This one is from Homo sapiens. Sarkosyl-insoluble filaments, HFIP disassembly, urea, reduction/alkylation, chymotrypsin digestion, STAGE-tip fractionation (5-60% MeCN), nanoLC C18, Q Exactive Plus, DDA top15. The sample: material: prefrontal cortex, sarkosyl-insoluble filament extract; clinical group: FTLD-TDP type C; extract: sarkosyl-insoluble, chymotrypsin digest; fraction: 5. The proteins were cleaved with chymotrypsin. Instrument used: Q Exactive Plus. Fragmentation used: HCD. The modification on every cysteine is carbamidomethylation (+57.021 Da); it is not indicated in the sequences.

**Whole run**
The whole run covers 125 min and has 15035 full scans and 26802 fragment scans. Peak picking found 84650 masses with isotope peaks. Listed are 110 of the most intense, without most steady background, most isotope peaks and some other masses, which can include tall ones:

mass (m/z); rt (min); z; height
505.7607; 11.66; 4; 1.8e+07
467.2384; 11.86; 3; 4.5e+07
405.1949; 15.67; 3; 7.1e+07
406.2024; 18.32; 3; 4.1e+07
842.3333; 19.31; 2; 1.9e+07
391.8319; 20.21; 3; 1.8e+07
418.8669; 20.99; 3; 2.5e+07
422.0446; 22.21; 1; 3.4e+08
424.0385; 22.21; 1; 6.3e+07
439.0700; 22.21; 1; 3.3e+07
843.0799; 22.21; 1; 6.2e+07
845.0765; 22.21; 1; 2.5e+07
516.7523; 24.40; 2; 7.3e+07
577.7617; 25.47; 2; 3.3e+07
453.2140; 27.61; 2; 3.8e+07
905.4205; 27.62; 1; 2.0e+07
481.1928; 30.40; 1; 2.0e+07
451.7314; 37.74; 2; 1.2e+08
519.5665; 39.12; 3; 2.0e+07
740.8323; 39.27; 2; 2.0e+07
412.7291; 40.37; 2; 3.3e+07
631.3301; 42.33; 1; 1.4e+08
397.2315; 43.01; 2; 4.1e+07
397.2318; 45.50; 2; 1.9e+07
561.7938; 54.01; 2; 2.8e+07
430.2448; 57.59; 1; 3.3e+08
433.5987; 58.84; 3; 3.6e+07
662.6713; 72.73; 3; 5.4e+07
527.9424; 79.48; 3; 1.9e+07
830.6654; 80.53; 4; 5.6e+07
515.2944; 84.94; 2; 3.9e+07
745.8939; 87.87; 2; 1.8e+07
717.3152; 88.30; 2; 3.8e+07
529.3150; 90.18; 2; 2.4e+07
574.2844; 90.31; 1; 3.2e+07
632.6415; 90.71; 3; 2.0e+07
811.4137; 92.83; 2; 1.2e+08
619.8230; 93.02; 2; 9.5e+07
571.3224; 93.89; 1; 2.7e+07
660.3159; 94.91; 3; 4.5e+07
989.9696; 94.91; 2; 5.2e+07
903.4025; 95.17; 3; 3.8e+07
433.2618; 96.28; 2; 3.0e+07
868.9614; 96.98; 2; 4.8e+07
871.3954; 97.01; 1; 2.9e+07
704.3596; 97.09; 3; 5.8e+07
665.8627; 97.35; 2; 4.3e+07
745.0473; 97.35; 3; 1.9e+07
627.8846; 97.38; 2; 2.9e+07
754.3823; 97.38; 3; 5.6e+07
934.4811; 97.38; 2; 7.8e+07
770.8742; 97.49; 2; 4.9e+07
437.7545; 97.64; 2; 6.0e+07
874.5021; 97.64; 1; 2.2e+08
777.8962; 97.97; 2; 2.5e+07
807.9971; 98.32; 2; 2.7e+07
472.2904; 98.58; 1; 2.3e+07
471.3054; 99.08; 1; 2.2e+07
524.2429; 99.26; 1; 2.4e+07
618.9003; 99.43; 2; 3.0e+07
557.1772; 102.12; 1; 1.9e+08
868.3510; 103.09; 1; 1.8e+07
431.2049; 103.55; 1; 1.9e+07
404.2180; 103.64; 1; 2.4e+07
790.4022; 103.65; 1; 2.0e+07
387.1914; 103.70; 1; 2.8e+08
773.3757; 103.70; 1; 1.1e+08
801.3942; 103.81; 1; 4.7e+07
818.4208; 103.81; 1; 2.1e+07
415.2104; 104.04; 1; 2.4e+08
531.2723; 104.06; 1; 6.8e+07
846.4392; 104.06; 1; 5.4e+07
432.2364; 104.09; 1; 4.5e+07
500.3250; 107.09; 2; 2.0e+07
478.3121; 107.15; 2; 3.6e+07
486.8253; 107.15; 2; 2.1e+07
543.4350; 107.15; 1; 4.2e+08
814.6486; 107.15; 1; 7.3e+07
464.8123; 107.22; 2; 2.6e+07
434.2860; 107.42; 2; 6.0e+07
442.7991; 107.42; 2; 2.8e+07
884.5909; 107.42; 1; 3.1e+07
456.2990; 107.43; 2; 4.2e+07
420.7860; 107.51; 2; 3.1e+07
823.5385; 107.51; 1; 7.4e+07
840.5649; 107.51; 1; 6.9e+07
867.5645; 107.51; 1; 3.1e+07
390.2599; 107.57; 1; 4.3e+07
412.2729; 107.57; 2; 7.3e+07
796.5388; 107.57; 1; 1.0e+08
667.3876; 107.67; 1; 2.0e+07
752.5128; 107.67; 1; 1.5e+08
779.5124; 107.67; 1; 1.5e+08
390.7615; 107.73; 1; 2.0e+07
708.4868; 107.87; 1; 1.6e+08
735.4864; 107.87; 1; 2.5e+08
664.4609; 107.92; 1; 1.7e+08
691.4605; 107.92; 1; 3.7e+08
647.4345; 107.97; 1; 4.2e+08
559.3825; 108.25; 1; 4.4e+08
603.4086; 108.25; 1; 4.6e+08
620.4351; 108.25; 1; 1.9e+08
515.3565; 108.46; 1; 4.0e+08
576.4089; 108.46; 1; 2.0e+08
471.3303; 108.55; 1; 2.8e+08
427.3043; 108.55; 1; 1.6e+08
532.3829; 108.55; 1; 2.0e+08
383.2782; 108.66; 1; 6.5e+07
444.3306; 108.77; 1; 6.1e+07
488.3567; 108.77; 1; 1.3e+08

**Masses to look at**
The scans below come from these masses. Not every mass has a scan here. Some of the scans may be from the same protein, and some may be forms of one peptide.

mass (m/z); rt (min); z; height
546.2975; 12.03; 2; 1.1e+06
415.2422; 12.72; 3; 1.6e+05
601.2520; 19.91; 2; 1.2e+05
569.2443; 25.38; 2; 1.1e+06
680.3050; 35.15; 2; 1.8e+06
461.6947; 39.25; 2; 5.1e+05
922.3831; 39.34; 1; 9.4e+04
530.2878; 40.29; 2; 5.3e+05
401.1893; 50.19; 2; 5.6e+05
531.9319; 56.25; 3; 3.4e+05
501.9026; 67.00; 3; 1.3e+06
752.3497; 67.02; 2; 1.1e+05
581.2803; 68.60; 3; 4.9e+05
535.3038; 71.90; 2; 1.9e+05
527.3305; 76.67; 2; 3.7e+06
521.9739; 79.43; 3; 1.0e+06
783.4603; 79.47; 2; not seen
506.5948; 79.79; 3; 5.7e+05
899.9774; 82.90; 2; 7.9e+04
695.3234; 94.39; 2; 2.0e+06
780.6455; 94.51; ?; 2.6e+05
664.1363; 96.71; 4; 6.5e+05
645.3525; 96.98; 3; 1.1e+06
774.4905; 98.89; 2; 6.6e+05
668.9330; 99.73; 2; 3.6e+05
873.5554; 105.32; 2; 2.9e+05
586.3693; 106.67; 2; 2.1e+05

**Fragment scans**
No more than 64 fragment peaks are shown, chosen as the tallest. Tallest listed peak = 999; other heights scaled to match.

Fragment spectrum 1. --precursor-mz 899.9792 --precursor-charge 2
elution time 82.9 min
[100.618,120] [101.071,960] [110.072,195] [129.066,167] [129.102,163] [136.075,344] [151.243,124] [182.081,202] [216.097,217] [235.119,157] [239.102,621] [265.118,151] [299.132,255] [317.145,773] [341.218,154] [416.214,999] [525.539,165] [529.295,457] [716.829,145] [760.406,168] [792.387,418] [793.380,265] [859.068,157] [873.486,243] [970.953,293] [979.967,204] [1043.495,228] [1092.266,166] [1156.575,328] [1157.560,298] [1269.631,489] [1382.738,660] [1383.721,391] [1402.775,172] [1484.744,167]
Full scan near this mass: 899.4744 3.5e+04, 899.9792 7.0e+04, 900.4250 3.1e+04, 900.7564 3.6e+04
Sequence: TSQVIILNHPGQISAGY selected as M+1 (prob. 0.99)
From: Elongation factor 1-alpha 2 (EEF1A2, Q05639)
Labelled peaks: 101.071 immonium Q; 110.072 immonium H; 129.066 internal AG; 136.075 immonium Y; 182.081 y1; 216.097 internal SQ; 235.119 internal HP; 239.102 y2; 299.132 b3-18; 317.145 b3; 341.218 internal QVI; 416.214 b4; 529.295 b5; 792.387 y8; 1043.495 y10; 1156.575 y11; 1382.738 y13

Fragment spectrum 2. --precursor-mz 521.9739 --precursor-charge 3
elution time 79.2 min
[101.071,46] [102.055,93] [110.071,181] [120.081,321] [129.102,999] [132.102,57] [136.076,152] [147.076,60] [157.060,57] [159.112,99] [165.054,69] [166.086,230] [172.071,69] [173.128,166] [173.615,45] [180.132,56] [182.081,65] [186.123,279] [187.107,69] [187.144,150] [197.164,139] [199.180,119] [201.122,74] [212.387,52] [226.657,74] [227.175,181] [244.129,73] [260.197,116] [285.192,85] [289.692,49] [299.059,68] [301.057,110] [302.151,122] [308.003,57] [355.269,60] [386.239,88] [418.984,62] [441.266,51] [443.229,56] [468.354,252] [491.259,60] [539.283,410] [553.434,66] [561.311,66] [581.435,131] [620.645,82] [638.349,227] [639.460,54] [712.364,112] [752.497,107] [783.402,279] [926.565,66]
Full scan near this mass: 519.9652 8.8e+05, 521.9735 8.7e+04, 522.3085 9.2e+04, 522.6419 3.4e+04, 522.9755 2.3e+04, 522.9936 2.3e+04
Sequence: KLLIIGNSSVGKTSF (prob. 0.35); KLLLIGNSSVGKTSF (prob. 0.30); KILIIGNSSVGKTSF (prob. 0.30)
Leucine and isoleucine cannot be told apart here.
From: Ras-related protein Rab-3A (RAB3A, P20336) (or a close relative)
Labelled peaks, taking the likeliest candidate: 120.081 immonium F; 166.086 y1; 244.129 internal SVG; 285.192 internal VGK; 355.269 b3; 386.239 internal VGKT; 468.354 b4; 539.283 y5; 581.435 b5; 638.349 y6; 752.497 b7; 926.565 b9

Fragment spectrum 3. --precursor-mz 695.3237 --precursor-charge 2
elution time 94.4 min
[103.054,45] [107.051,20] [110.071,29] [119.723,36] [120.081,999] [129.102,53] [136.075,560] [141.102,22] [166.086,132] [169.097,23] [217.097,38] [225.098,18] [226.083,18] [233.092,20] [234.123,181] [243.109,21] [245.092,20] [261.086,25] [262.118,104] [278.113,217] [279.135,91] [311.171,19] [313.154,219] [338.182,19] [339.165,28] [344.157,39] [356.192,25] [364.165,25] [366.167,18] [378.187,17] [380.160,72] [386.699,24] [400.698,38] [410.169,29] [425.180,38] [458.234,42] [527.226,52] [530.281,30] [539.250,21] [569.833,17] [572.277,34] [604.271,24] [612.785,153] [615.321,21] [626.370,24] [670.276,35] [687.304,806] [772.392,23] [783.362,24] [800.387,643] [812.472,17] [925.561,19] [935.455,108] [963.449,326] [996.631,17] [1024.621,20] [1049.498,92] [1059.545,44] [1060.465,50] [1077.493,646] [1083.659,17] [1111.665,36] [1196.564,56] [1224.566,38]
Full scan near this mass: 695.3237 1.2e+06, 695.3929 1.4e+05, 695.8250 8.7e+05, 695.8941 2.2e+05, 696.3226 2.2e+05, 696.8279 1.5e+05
Sequence: RATENDIYNFF (prob. 0.99)
From: Heterogeneous nuclear ribonucleoprotein H (HNRNPH1, P31943) (or a close relative)
Labelled peaks: 120.081 immonium F; 136.075 immonium Y; 166.086 y1; 234.123 internal NF-28; 262.118 internal NF; 278.113 internal YN; 313.154 y2; 344.157 b6^2; 400.698 b7^2; 410.169 y3-17; 425.180 internal YNF; 458.234 b4; 539.250 b9^2; 572.277 b5; 604.271 b10-17^2; 612.785 b10^2; 670.276 b6-17; 687.304 b6; 772.392 a7; 783.362 b7-17; 800.387 b7; 935.455 a8; 963.449 b8; 1049.498 a9; 1060.465 b9-17; 1077.493 b9; 1196.564 a10; 1224.566 b10

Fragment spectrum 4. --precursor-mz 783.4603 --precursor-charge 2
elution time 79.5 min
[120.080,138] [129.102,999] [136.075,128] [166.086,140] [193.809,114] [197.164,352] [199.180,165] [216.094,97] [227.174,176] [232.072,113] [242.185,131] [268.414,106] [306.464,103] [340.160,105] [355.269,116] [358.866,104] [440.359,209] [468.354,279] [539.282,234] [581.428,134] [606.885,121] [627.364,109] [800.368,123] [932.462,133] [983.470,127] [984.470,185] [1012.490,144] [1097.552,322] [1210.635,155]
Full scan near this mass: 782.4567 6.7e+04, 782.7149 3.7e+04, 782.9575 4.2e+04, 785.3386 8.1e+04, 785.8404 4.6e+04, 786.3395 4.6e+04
Sequence: KLLIIGNSSVGKTSF selected as M+2 (prob. 0.35); KILIIGNSSVGKTSF selected as M+2 (prob. 0.35); KLLLIGNSSVGKTSF selected as M+2 (prob. 0.15)
Leucine and isoleucine cannot be told apart here.
From: Ras-related protein Rab-3A (RAB3A, P20336) (or a close relative)
Labelled peaks, taking the likeliest candidate: 120.080 immonium F; 166.086 y1; 242.185 b2; 355.269 b3; 440.359 a4; 468.354 b4; 539.282 y5; 581.428 b5; 983.470 y10; 984.470 y10+i

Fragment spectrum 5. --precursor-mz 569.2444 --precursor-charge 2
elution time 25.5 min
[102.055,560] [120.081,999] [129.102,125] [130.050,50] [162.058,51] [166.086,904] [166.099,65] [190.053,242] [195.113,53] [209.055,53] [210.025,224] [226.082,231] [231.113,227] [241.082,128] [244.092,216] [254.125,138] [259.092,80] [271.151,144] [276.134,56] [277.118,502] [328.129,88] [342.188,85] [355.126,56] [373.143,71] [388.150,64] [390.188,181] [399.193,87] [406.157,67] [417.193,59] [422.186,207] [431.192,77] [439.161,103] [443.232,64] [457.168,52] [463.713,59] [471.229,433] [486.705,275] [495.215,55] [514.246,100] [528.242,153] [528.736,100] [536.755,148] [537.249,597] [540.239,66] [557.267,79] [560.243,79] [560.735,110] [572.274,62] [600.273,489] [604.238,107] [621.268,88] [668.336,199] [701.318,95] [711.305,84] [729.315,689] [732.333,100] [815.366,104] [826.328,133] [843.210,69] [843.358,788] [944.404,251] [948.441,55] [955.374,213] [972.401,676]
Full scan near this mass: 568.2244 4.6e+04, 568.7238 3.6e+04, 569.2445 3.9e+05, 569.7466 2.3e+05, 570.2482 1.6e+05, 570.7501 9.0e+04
Sequence: NRAEEENEF (prob. 0.99)
From: Spartin (SPART, Q8N0X7)
Labelled peaks: 102.055 immonium E; 120.081 immonium F; 166.086 y1; 226.082 internal EN-18; 241.082 internal EE-18; 244.092 internal EN; 254.125 b2-17; 259.092 internal EE; 271.151 b2; 277.118 y2-18; 342.188 b3; 422.186 b7^2; 471.229 b4; 486.705 b8^2; 560.243 parent-18^2; 560.735 parent-17^2; 572.274 a5; 600.273 b5; 701.318 a6; 711.305 b6-18; 729.315 b6; 815.366 a7; 826.328 b7-17; 843.358 b7; 944.404 a8; 955.374 b8-17; 972.401 b8

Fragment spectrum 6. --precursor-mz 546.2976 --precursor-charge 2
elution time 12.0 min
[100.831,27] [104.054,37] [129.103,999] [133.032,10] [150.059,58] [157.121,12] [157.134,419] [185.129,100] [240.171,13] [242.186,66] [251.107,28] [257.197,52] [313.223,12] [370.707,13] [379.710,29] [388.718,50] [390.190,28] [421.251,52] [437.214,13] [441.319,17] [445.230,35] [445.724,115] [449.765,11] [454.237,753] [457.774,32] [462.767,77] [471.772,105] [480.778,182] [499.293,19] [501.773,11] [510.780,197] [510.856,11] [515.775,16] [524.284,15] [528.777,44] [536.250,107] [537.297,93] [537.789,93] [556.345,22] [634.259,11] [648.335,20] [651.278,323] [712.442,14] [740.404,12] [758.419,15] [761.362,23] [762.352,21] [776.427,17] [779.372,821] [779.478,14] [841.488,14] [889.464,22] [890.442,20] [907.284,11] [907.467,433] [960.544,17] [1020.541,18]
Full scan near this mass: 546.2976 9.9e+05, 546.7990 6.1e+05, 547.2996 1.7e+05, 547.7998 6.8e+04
Sequence: ALKKDRETM (prob. 0.99)
From: Heterogeneous nuclear ribonucleoprotein H (HNRNPH1, P31943) (or a close relative)
Labelled peaks: 104.054 immonium M; 150.059 y1; 157.134 a2; 185.129 b2; 242.186 internal LK; 251.107 y2; 257.197 internal KK; 313.223 b3; 390.190 y6^2; 421.251 b7^2; 441.319 b4; 445.230 y7-18^2; 445.724 y7-17^2; 454.237 y7^2; 462.767 b8-18^2; 471.772 b8^2; 501.773 y8-18^2; 510.780 y8^2; 536.250 y4; 537.297 parent-18^2; 537.789 parent-17^2; 556.345 b5; 651.278 y5; 712.442 b6; 761.362 y6-18; 762.352 y6-17; 779.372 y6; 841.488 b7; 889.464 y7-18; 890.442 y7-17; 907.467 y7

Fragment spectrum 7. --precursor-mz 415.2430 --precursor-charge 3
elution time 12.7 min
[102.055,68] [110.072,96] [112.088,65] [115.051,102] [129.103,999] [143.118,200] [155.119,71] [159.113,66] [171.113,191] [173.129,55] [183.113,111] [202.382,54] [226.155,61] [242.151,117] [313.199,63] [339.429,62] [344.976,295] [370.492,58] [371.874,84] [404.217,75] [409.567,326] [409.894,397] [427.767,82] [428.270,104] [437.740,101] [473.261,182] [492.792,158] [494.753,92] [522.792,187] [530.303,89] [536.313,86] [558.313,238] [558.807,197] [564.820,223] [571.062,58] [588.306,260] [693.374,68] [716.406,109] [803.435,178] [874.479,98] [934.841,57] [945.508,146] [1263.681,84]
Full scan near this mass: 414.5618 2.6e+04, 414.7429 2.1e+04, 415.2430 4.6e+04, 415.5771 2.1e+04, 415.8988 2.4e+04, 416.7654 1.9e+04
Sequence: KAVAASKERNGL (prob. 0.99)
From: Histone H1.5 (H1-5, P16401)
Labelled peaks: 102.055 immonium E; 112.088 immonium R-17; 171.113 y2-18; 183.113 b2-17; 242.151 internal AVA; 409.567 parent-17^3; 437.740 y8^2; 473.261 y9^2; 522.792 y10^2; 558.313 y11^2; 588.306 y5; 716.406 y6; 803.435 y7; 874.479 y8; 945.508 y9

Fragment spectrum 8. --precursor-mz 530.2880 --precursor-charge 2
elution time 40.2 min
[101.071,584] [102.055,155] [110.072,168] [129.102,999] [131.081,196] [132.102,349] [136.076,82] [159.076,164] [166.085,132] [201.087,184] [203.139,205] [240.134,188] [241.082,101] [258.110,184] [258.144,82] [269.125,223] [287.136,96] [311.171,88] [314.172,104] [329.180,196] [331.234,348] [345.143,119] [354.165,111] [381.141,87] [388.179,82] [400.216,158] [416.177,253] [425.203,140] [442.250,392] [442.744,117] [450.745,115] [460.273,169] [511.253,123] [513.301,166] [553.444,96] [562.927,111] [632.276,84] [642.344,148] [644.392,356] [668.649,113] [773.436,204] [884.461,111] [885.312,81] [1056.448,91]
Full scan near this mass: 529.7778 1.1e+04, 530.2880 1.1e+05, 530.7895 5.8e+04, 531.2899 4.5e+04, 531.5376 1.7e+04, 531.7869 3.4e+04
Sequence: ASQEIAEKAL (prob. 0.70); ASQELAEKAL (prob. 0.30)
Leucine and isoleucine cannot be told apart here.
From: Heterogeneous nuclear ribonucleoprotein H (HNRNPH1, P31943) (or a close relative)
Labelled peaks, taking the likeliest candidate: 101.071 immonium Q; 102.055 immonium E; 131.081 a2; 132.102 y1; 159.076 b2; 201.087 internal AE; 203.139 y2; 240.134 internal EK-18; 258.110 internal QE; 258.144 internal EK; 269.125 b3-18; 287.136 b3; 311.171 internal AEK-18; 314.172 internal EIA; 329.180 internal AEK; 331.234 y3; 345.143 internal SQE; 388.179 a4; 400.216 internal AEKA; 416.177 b4; 442.250 y8-18^2; 442.744 y8-17^2; 460.273 y4; 511.253 b5-18; 513.301 y5-18; 644.392 y6; 773.436 y7

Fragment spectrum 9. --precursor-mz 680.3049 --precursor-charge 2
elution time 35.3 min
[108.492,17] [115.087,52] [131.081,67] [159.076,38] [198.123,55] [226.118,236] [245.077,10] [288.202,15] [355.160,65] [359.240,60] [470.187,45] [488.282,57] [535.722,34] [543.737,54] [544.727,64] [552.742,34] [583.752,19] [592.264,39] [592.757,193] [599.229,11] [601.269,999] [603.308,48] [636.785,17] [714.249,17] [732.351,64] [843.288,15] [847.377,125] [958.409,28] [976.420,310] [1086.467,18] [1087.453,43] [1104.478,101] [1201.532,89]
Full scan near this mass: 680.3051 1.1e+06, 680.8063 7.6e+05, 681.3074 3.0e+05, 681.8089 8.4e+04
Sequence: SAPQEDEDEARL (prob. 0.99)
From: Microtubule-associated serine/threonine-protein kinase 1 (MAST1, Q9Y2H9)
Labelled peaks: 131.081 a2; 159.076 b2; 198.123 internal PQ-28; 226.118 internal PQ; 245.077 internal ED; 288.202 y2; 355.160 internal PQE; 359.240 y3; 470.187 internal PQED; 488.282 y4; 543.737 y9-18^2; 552.742 y9^2; 592.264 y10-18^2; 592.757 y10-17^2; 599.229 internal PQEDE; 601.269 y10^2; 603.308 y5; 636.785 y11^2; 732.351 y6; 847.377 y7; 958.409 y8-18; 976.420 y8; 1086.467 y9-18; 1087.453 y9-17; 1104.478 y9; 1201.532 y10

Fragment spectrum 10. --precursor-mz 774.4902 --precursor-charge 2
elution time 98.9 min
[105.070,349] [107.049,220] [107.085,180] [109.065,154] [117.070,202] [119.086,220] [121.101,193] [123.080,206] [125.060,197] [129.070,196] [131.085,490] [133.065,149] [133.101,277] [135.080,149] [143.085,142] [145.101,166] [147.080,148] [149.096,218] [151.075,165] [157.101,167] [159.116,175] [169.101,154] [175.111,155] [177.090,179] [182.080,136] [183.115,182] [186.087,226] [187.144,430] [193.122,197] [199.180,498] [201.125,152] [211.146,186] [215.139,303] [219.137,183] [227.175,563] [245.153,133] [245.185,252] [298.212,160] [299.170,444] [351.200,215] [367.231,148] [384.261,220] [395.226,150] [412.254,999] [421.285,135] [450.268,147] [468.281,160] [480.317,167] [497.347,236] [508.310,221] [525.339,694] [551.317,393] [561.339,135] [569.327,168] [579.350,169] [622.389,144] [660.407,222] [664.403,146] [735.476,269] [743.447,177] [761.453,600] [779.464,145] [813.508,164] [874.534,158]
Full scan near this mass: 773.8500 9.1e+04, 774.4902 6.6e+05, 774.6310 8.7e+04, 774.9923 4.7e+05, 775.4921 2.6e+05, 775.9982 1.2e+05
Sequence: IIANIPLPLGTVTIL (prob. 0.99)
From: Sodium/potassium-transporting ATPase subunit alpha-1 (ATP1A1, P05023) (or a close relative)
Labelled peaks: 199.180 a2; 227.175 b2; 245.185 y2; 298.212 b3; 299.170 internal IAN; 384.261 a4; 395.226 b4-17; 412.254 b4; 468.281 internal PLGTV; 497.347 a5; 508.310 b5-17; 525.339 b5; 569.327 internal PLGTVT; 579.350 internal PLPLGT; 622.389 b6; 735.476 b7; 813.508 y8

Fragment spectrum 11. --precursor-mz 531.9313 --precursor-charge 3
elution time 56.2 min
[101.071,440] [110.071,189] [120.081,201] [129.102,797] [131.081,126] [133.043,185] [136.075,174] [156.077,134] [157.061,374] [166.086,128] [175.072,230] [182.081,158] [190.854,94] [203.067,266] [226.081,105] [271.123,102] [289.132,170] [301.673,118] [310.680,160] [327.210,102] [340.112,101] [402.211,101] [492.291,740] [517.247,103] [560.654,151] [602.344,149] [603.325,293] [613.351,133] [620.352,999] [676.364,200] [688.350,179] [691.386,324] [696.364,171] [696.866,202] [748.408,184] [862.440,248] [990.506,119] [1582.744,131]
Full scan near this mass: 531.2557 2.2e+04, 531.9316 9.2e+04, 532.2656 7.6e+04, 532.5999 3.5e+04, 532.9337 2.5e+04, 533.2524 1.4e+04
Sequence: SDCKIQNGAQGIRF (prob. 0.99)
From: Heterogeneous nuclear ribonucleoprotein H (HNRNPH1, P31943)
Labelled peaks: 101.071 immonium Q; 120.081 immonium F; 133.043 immonium C(cam); 166.086 y1; 175.072 a2; 203.067 b2; 289.132 internal CK; 310.680 y5^2; 492.291 y4; 517.247 internal DCKI; 603.325 y5-17; 620.352 y5; 691.386 y6; 696.364 y12^2; 696.866 y12^2+i; 748.408 y7; 862.440 y8; 990.506 y9

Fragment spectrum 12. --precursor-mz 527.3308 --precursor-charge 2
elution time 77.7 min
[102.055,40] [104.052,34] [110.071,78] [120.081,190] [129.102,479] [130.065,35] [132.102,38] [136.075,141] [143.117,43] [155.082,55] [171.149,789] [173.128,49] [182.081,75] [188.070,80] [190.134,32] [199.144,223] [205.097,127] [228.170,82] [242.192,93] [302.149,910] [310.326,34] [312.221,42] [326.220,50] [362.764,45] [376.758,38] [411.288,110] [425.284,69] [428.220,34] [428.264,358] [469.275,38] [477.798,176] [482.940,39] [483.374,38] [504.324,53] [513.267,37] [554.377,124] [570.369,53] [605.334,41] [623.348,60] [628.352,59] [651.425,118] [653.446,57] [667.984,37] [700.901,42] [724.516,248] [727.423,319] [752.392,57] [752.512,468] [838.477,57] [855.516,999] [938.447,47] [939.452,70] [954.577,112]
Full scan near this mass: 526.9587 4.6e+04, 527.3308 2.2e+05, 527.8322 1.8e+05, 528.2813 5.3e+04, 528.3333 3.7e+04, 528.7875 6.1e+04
Sequence: VVKVRGLPW (prob. 0.99)
From: Heterogeneous nuclear ribonucleoprotein H (HNRNPH1, P31943) (or a close relative)
Labelled peaks: 171.149 a2; 199.144 b2; 205.097 y1; 228.170 internal VK; 302.149 y2; 376.758 b7^2; 425.284 b8^2; 428.264 y7^2; 469.275 y8-17^2; 477.798 y8^2; 628.352 y5; 724.516 a7; 727.423 y6; 752.512 b7; 855.516 y7; 954.577 y8

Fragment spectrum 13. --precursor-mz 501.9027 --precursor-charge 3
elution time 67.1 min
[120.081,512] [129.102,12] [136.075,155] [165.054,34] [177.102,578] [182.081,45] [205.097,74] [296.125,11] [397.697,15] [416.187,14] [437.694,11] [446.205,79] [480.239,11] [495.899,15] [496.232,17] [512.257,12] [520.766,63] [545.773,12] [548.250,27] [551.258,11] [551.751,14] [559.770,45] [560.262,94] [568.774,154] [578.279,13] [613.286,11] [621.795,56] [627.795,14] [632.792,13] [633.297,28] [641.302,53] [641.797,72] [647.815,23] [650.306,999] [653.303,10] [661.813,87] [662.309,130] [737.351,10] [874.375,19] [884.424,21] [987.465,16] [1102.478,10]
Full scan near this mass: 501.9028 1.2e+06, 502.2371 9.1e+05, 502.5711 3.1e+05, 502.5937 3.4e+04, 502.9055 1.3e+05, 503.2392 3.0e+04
Sequence: GFGSDRFGRDLNY (prob. 0.99)
From: Heterogeneous nuclear ribonucleoprotein H (HNRNPH1, P31943) (or a close relative)
Labelled peaks: 120.081 immonium F; 136.075 immonium Y; 177.102 a2; 182.081 y1; 205.097 b2; 296.125 y2; 416.187 internal GSDR; 495.899 parent-18^3; 496.232 parent-17^3; 512.257 y8-17^2; 520.766 y8^2; 548.250 b10^2; 578.279 y9^2; 613.286 y10-17^2; 621.795 y10^2; 641.302 y11-18^2; 641.797 y11-17^2; 650.306 y11^2; 653.303 b12-17^2; 661.813 b12^2; 662.309 b12^2+i; 737.351 y6; 884.424 y7

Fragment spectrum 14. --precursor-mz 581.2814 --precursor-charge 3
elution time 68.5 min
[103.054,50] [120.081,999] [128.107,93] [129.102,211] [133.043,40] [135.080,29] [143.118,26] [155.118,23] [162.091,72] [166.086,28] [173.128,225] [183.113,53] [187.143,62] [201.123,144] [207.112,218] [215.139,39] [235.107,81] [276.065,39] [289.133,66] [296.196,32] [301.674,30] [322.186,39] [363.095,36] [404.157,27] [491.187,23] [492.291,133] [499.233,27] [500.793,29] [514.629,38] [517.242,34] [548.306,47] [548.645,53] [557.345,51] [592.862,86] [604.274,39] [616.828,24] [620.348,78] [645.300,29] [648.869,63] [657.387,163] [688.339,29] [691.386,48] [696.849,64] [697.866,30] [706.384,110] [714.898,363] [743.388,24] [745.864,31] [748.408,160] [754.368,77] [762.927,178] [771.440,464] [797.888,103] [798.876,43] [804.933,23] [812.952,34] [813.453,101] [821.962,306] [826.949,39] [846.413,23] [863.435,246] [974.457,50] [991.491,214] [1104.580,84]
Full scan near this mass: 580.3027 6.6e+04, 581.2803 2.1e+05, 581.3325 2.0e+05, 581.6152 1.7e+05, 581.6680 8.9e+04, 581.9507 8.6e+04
Compared with scan 11, the neutral mass is about 148.05 Da heavier. Shared peaks include that scan's y1, y4, y5, y6 and y7.
Sequence: FSDCKIQN[Deamidated]GAQGIRF (prob. 0.99)
From: Heterogeneous nuclear ribonucleoprotein H (HNRNPH1, P31943)
Labelled peaks: 120.081 immonium F; 133.043 immonium C(cam); 166.086 y1; 207.112 a2; 235.107 b2; 276.065 internal DC; 289.133 internal CK; 322.186 y2; 363.095 internal SDC; 404.157 internal DCK; 491.187 internal SDCK; 492.291 y4; 517.242 internal DCKI; 620.348 y5; 688.339 y12-17^2; 691.386 y6; 696.849 y12^2; 748.408 y7; 754.368 y13^2; 797.888 y14^2; 846.413 y8-17; 863.435 y8; 974.457 y9-17; 991.491 y9; 1104.580 y10

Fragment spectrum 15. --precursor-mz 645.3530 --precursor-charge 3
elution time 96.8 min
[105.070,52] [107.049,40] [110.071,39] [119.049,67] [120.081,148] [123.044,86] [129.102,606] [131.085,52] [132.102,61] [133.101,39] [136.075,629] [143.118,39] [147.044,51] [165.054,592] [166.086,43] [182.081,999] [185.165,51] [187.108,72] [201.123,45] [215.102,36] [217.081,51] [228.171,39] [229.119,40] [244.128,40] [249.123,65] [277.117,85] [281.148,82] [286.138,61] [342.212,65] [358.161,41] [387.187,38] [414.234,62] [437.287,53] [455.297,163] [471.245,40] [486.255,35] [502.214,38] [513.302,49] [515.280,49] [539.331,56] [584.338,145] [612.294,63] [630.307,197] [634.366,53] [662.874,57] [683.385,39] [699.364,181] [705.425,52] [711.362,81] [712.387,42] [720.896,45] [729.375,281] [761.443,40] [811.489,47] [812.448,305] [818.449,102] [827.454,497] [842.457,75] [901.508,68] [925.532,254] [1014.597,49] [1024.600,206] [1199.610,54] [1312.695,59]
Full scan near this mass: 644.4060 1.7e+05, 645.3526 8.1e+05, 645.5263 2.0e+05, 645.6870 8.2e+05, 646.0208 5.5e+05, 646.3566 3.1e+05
Sequence: GGVKLEDLIVKDGLTDVY (prob. 0.99)
From: Acetyl-CoA acetyltransferase, mitochondrial (ACAT1, P24752)
Labelled peaks: 136.075 immonium Y; 182.081 y1; 187.108 internal DV-28; 201.123 internal DL-28; 215.102 internal DV; 217.081 internal TD; 228.171 internal VK; 229.119 internal DL; 244.128 internal KD; 281.148 y2; 286.138 internal DGL; 342.212 b4; 358.161 internal LED; 387.187 internal DGLT; 414.234 internal KDGL; 437.287 b5-18; 455.297 b5; 471.245 internal LEDL; 486.255 internal KLED; 584.338 b6; 634.366 b12^2; 662.874 b13^2; 699.364 b7; 812.448 b8; 818.449 b16-18^2; 827.454 b16^2; 925.532 b9; 1024.600 b10

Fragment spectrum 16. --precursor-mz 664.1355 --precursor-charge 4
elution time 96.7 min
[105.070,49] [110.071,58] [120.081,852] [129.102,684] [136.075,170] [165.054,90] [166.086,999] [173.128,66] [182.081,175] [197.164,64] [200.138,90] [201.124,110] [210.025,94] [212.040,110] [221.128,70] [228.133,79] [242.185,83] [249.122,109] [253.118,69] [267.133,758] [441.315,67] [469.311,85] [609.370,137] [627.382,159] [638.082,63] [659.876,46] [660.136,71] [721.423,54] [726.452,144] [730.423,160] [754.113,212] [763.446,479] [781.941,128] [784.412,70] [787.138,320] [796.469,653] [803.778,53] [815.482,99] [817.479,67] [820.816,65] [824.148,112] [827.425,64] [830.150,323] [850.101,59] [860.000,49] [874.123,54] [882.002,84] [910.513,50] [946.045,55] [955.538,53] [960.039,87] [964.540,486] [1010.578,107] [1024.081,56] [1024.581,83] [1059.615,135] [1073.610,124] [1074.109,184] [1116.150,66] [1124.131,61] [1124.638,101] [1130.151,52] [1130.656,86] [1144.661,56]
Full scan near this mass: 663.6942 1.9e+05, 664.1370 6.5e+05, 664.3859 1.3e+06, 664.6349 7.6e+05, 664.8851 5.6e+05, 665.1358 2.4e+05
Sequence: KIGGIGTVPVGRVETGILRPGMVVTF (prob. 0.90)
From: Elongation factor 1-alpha 2 (EEF1A2, Q05639)
Labelled peaks: 120.081 immonium F; 166.086 y1; 173.128 internal TV-28; 201.124 internal TV; 228.133 internal IGG; 242.185 b2; 249.122 y2-18; 267.133 y2; 441.315 a5; 469.311 b5; 609.370 b7-18; 627.382 b7; 659.876 parent-17^4; 726.452 b8; 730.423 b22^3; 763.446 b23^3; 796.469 b24^3; 830.150 b25^3; 955.538 y18-18^2; 964.540 y18^2; 1144.661 b23^2

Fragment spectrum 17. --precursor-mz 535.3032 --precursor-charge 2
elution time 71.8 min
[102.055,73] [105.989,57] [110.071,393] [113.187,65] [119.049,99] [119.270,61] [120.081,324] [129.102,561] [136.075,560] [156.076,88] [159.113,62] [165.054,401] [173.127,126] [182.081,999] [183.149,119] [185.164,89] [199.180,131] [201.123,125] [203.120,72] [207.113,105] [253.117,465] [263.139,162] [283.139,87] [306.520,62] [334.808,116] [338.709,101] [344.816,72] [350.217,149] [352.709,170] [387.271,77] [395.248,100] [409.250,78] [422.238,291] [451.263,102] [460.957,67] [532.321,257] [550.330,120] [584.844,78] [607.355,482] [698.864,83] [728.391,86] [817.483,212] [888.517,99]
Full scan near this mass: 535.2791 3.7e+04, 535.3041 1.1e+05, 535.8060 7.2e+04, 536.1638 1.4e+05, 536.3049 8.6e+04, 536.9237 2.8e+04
Sequence: VIHTVGPIAY (prob. 0.99)
From: ADP-ribose glycohydrolase MACROD1 (MACROD1, Q9BQ69)
Labelled peaks: 110.071 immonium H; 136.075 immonium Y; 173.127 internal TV-28; 182.081 y1; 185.164 a2; 201.123 internal TV; 253.117 y2; 350.217 b3; 352.709 b7^2; 409.250 b8^2; 451.263 b4; 532.321 b5-18; 550.330 b5; 607.355 b6; 817.483 b8; 888.517 b9

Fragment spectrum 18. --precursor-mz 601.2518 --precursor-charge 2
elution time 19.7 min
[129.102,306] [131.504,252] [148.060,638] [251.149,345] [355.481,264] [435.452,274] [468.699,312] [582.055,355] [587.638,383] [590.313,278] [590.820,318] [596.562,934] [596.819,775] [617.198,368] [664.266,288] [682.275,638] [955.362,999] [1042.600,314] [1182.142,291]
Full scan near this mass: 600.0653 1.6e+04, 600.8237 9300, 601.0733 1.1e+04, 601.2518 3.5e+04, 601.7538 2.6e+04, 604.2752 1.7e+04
Sequence: HLSDNDASDVE (prob. 0.90)
From: Proton myo-inositol cotransporter (SLC2A13, Q96QE2)
Labelled peaks: 148.060 y1; 251.149 b2; 664.266 b6-18; 682.275 b6; 955.362 b9

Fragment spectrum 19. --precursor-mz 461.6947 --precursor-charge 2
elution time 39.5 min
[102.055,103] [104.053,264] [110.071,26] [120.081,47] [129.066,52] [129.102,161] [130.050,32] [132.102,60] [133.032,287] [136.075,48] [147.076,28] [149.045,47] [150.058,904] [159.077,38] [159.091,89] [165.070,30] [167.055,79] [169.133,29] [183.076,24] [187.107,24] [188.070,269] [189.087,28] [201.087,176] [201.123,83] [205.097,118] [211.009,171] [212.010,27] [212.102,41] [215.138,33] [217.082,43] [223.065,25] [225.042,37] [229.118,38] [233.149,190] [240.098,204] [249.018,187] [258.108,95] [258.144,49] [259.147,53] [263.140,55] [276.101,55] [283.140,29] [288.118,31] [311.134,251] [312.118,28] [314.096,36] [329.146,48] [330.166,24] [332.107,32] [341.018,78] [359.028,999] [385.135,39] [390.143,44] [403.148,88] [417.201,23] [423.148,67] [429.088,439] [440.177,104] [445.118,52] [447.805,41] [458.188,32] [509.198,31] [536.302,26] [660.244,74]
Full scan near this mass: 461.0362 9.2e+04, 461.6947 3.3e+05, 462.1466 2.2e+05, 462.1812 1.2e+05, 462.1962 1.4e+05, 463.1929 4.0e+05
Sequence: EQAESDIM (prob. 0.99)
From: Sodium/potassium-transporting ATPase subunit alpha-1 (ATP1A1, P05023)
Labelled peaks: 102.055 a1; 104.053 immonium M; 150.058 y1; 240.098 b2-18; 258.108 b2; 263.140 y2; 288.118 internal AES; 311.134 b3-18; 312.118 b3-17; 314.096 internal ESD-18; 329.146 b3; 332.107 internal ESD; 403.148 internal AESD; 440.177 b4-18; 458.188 b4; 660.244 b6

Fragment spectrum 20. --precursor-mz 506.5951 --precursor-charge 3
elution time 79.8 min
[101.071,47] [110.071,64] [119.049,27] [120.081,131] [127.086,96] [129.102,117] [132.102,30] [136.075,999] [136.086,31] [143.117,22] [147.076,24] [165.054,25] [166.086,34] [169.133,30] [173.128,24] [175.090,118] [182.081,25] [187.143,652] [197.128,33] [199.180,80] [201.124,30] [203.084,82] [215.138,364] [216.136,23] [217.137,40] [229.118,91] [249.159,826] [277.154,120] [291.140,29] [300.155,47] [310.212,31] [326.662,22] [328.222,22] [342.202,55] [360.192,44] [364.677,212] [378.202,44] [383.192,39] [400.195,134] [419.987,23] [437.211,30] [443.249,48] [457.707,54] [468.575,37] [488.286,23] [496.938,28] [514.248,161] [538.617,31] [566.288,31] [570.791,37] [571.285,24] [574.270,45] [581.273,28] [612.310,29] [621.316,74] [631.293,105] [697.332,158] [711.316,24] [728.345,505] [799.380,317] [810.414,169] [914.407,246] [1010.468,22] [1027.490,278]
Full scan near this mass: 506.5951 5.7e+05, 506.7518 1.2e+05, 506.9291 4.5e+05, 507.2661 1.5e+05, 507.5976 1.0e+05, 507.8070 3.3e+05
Sequence: YITIIDAPGHRDF (prob. 0.99)
From: Elongation factor 1-alpha 2 (EEF1A2, Q05639)
Labelled peaks: 110.071 immonium H; 120.081 immonium F; 136.075 immonium Y; 166.086 y1; 187.143 internal IT-28; 197.128 internal IT-18; 201.124 internal ID-28; 215.138 internal IT; 229.118 internal ID; 249.159 a2; 277.154 b2; 300.155 internal IDA; 310.212 internal ITI-18; 328.222 internal ITI; 342.202 internal IID; 360.192 b3-18; 364.677 y6^2; 378.202 b3; 400.195 y7^2; 437.211 y3; 443.249 internal TIID; 457.707 y8^2; 514.248 y9^2; 570.791 y10^2; 574.270 y4; 612.310 y11-18^2; 621.316 y11^2; 631.293 y5; 711.316 y6-17; 728.345 y6; 799.380 y7; 914.407 y8; 1010.468 y9-17; 1027.490 y9

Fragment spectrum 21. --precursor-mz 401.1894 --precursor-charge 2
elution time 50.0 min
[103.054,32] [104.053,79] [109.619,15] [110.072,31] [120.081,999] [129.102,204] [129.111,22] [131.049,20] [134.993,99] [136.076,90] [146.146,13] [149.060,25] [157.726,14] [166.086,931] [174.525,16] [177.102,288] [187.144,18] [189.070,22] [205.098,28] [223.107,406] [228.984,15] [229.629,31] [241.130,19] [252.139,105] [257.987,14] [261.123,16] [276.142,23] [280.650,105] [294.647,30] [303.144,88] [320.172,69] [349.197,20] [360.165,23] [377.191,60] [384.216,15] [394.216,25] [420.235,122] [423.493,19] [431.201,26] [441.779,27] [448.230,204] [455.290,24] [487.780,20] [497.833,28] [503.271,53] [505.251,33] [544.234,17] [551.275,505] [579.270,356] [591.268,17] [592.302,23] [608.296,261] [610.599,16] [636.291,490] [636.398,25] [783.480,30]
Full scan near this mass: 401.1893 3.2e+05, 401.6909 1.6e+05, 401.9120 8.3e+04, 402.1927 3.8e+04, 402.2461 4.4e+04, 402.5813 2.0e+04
Sequence: YRGAMGF (prob. 0.99)
From: Ras-related protein Rab-3A (RAB3A, P20336) (or a close relative)
Labelled peaks: 104.053 immonium M; 120.081 immonium F; 136.076 immonium Y; 166.086 y1; 189.070 internal MG; 205.098 y2-18; 223.107 y2; 303.144 b2-17; 320.172 b2; 349.197 a3; 360.165 b3-17; 377.191 b3; 420.235 a4; 431.201 b4-17; 448.230 b4; 551.275 a5; 579.270 b5; 608.296 a6; 636.291 b6

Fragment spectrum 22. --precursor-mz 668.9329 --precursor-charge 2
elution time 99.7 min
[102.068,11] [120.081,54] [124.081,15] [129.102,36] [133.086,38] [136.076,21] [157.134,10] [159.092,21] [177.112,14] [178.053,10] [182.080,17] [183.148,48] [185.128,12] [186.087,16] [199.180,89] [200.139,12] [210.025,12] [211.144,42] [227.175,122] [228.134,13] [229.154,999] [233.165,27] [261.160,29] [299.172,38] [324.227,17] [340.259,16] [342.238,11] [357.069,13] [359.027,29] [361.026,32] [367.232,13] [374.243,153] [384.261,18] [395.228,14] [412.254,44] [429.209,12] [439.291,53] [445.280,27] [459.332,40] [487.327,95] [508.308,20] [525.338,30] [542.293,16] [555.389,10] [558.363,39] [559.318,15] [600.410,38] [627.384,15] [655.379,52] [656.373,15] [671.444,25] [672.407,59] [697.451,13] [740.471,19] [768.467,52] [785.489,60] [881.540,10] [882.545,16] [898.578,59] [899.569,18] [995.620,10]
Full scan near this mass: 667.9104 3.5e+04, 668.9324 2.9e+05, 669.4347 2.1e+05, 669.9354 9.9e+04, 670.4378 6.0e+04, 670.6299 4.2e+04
Sequence: LIFIIANIPLPL (prob. 0.70); LLFIIANIPLPL (prob. 0.30)
Leucine and isoleucine cannot be told apart here.
From: Sodium/potassium-transporting ATPase subunit alpha-1 (ATP1A1, P05023) (or a close relative)
Labelled peaks, taking the likeliest candidate: 120.081 immonium F; 157.134 internal IA-28; 185.128 internal IA; 186.087 internal AN; 199.180 a2; 200.139 internal NI-28; 211.144 y2-18; 227.175 b2; 228.134 internal NI; 229.154 y2; 233.165 internal IF-28; 261.160 internal IF; 299.172 internal IAN; 324.227 y3-18; 342.238 y3; 374.243 b3; 412.254 internal IIAN; 439.291 y4; 445.280 internal FIIA; 459.332 a4; 487.327 b4; 600.410 b5; 671.444 b6; 768.467 b7-17; 785.489 b7; 881.540 b8-17; 898.578 b8; 995.620 b9

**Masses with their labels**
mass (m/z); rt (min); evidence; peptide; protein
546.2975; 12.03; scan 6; ALKKDRETM; HNRNPH1 (or a close relative)
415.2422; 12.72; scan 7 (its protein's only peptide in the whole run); KAVAASKERNGL; H1-5 (rests on one peptide)
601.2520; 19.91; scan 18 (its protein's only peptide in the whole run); HLSDNDASDVE; SLC2A13 (rests on one peptide)
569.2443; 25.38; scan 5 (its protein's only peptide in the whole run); NRAEEENEF; SPART (rests on one peptide)
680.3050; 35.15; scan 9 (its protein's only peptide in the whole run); SAPQEDEDEARL; MAST1 (rests on one peptide)
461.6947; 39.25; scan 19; EQAESDIM; ATP1A1
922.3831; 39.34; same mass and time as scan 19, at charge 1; EQAESDIM; ATP1A1
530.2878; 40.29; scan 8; ASQEIAEKAL (I or L uncertain); HNRNPH1 (or a close relative)
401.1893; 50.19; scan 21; YRGAMGF; RAB3A (or a close relative)
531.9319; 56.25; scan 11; SDCKIQNGAQGIRF; HNRNPH1
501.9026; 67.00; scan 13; GFGSDRFGRDLNY; HNRNPH1 (or a close relative)
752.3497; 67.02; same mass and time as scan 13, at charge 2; GFGSDRFGRDLNY; HNRNPH1 (or a close relative)
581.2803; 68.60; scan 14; FSDCKIQN[Deamidated]GAQGIRF; HNRNPH1
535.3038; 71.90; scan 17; VIHTVGPIAY; MACROD1
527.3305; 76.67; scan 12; VVKVRGLPW; HNRNPH1 (or a close relative)
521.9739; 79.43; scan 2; KLLIIGNSSVGKTSF (I or L uncertain); RAB3A (or a close relative)
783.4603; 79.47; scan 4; KLLIIGNSSVGKTSF selected as M+2 (I or L uncertain); RAB3A (or a close relative)
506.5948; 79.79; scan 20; YITIIDAPGHRDF; EEF1A2
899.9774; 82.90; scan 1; TSQVIILNHPGQISAGY selected as M+1; EEF1A2
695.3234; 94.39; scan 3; RATENDIYNFF; HNRNPH1 (or a close relative)
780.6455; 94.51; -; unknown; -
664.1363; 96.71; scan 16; KIGGIGTVPVGRVETGILRPGMVVTF; EEF1A2
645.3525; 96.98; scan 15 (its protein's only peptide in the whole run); GGVKLEDLIVKDGLTDVY; ACAT1 (rests on one peptide)
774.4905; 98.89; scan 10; IIANIPLPLGTVTIL; ATP1A1 (or a close relative)
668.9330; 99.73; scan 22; LIFIIANIPLPL (I or L uncertain); ATP1A1 (or a close relative)
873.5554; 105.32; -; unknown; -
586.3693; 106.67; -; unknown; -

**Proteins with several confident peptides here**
- Scans 1, 16 and 20: 3 peptides of Elongation factor 1-alpha 2 (EEF1A2, Q05639). These scans cover residues 86-98, 255-280 and 341-357 of its 463 residues.
- Scans 2, 4 and 21: 2 peptides of Ras-related protein Rab-3A (RAB3A, P20336). These scans cover residues 24-38 and 92-98 of its 220 residues. Each could also come from a close relative.
- Scans 3, 6, 8, 11, 12, 13 and 14: 7 peptides of Heterogeneous nuclear ribonucleoprotein H (HNRNPH1, P31943). These scans cover residues 12-20, 31-45, 70-78, 160-169, 254-266 and 299-309 of its 449 residues. 5 of the peptides could also come from a close relative.
- Scans 10, 19 and 22: 3 peptides of Sodium/potassium-transporting ATPase subunit alpha-1 (ATP1A1, P05023). These scans cover residues 791-808 and 825-832 of its 1023 residues. 2 of the peptides could also come from a close relative.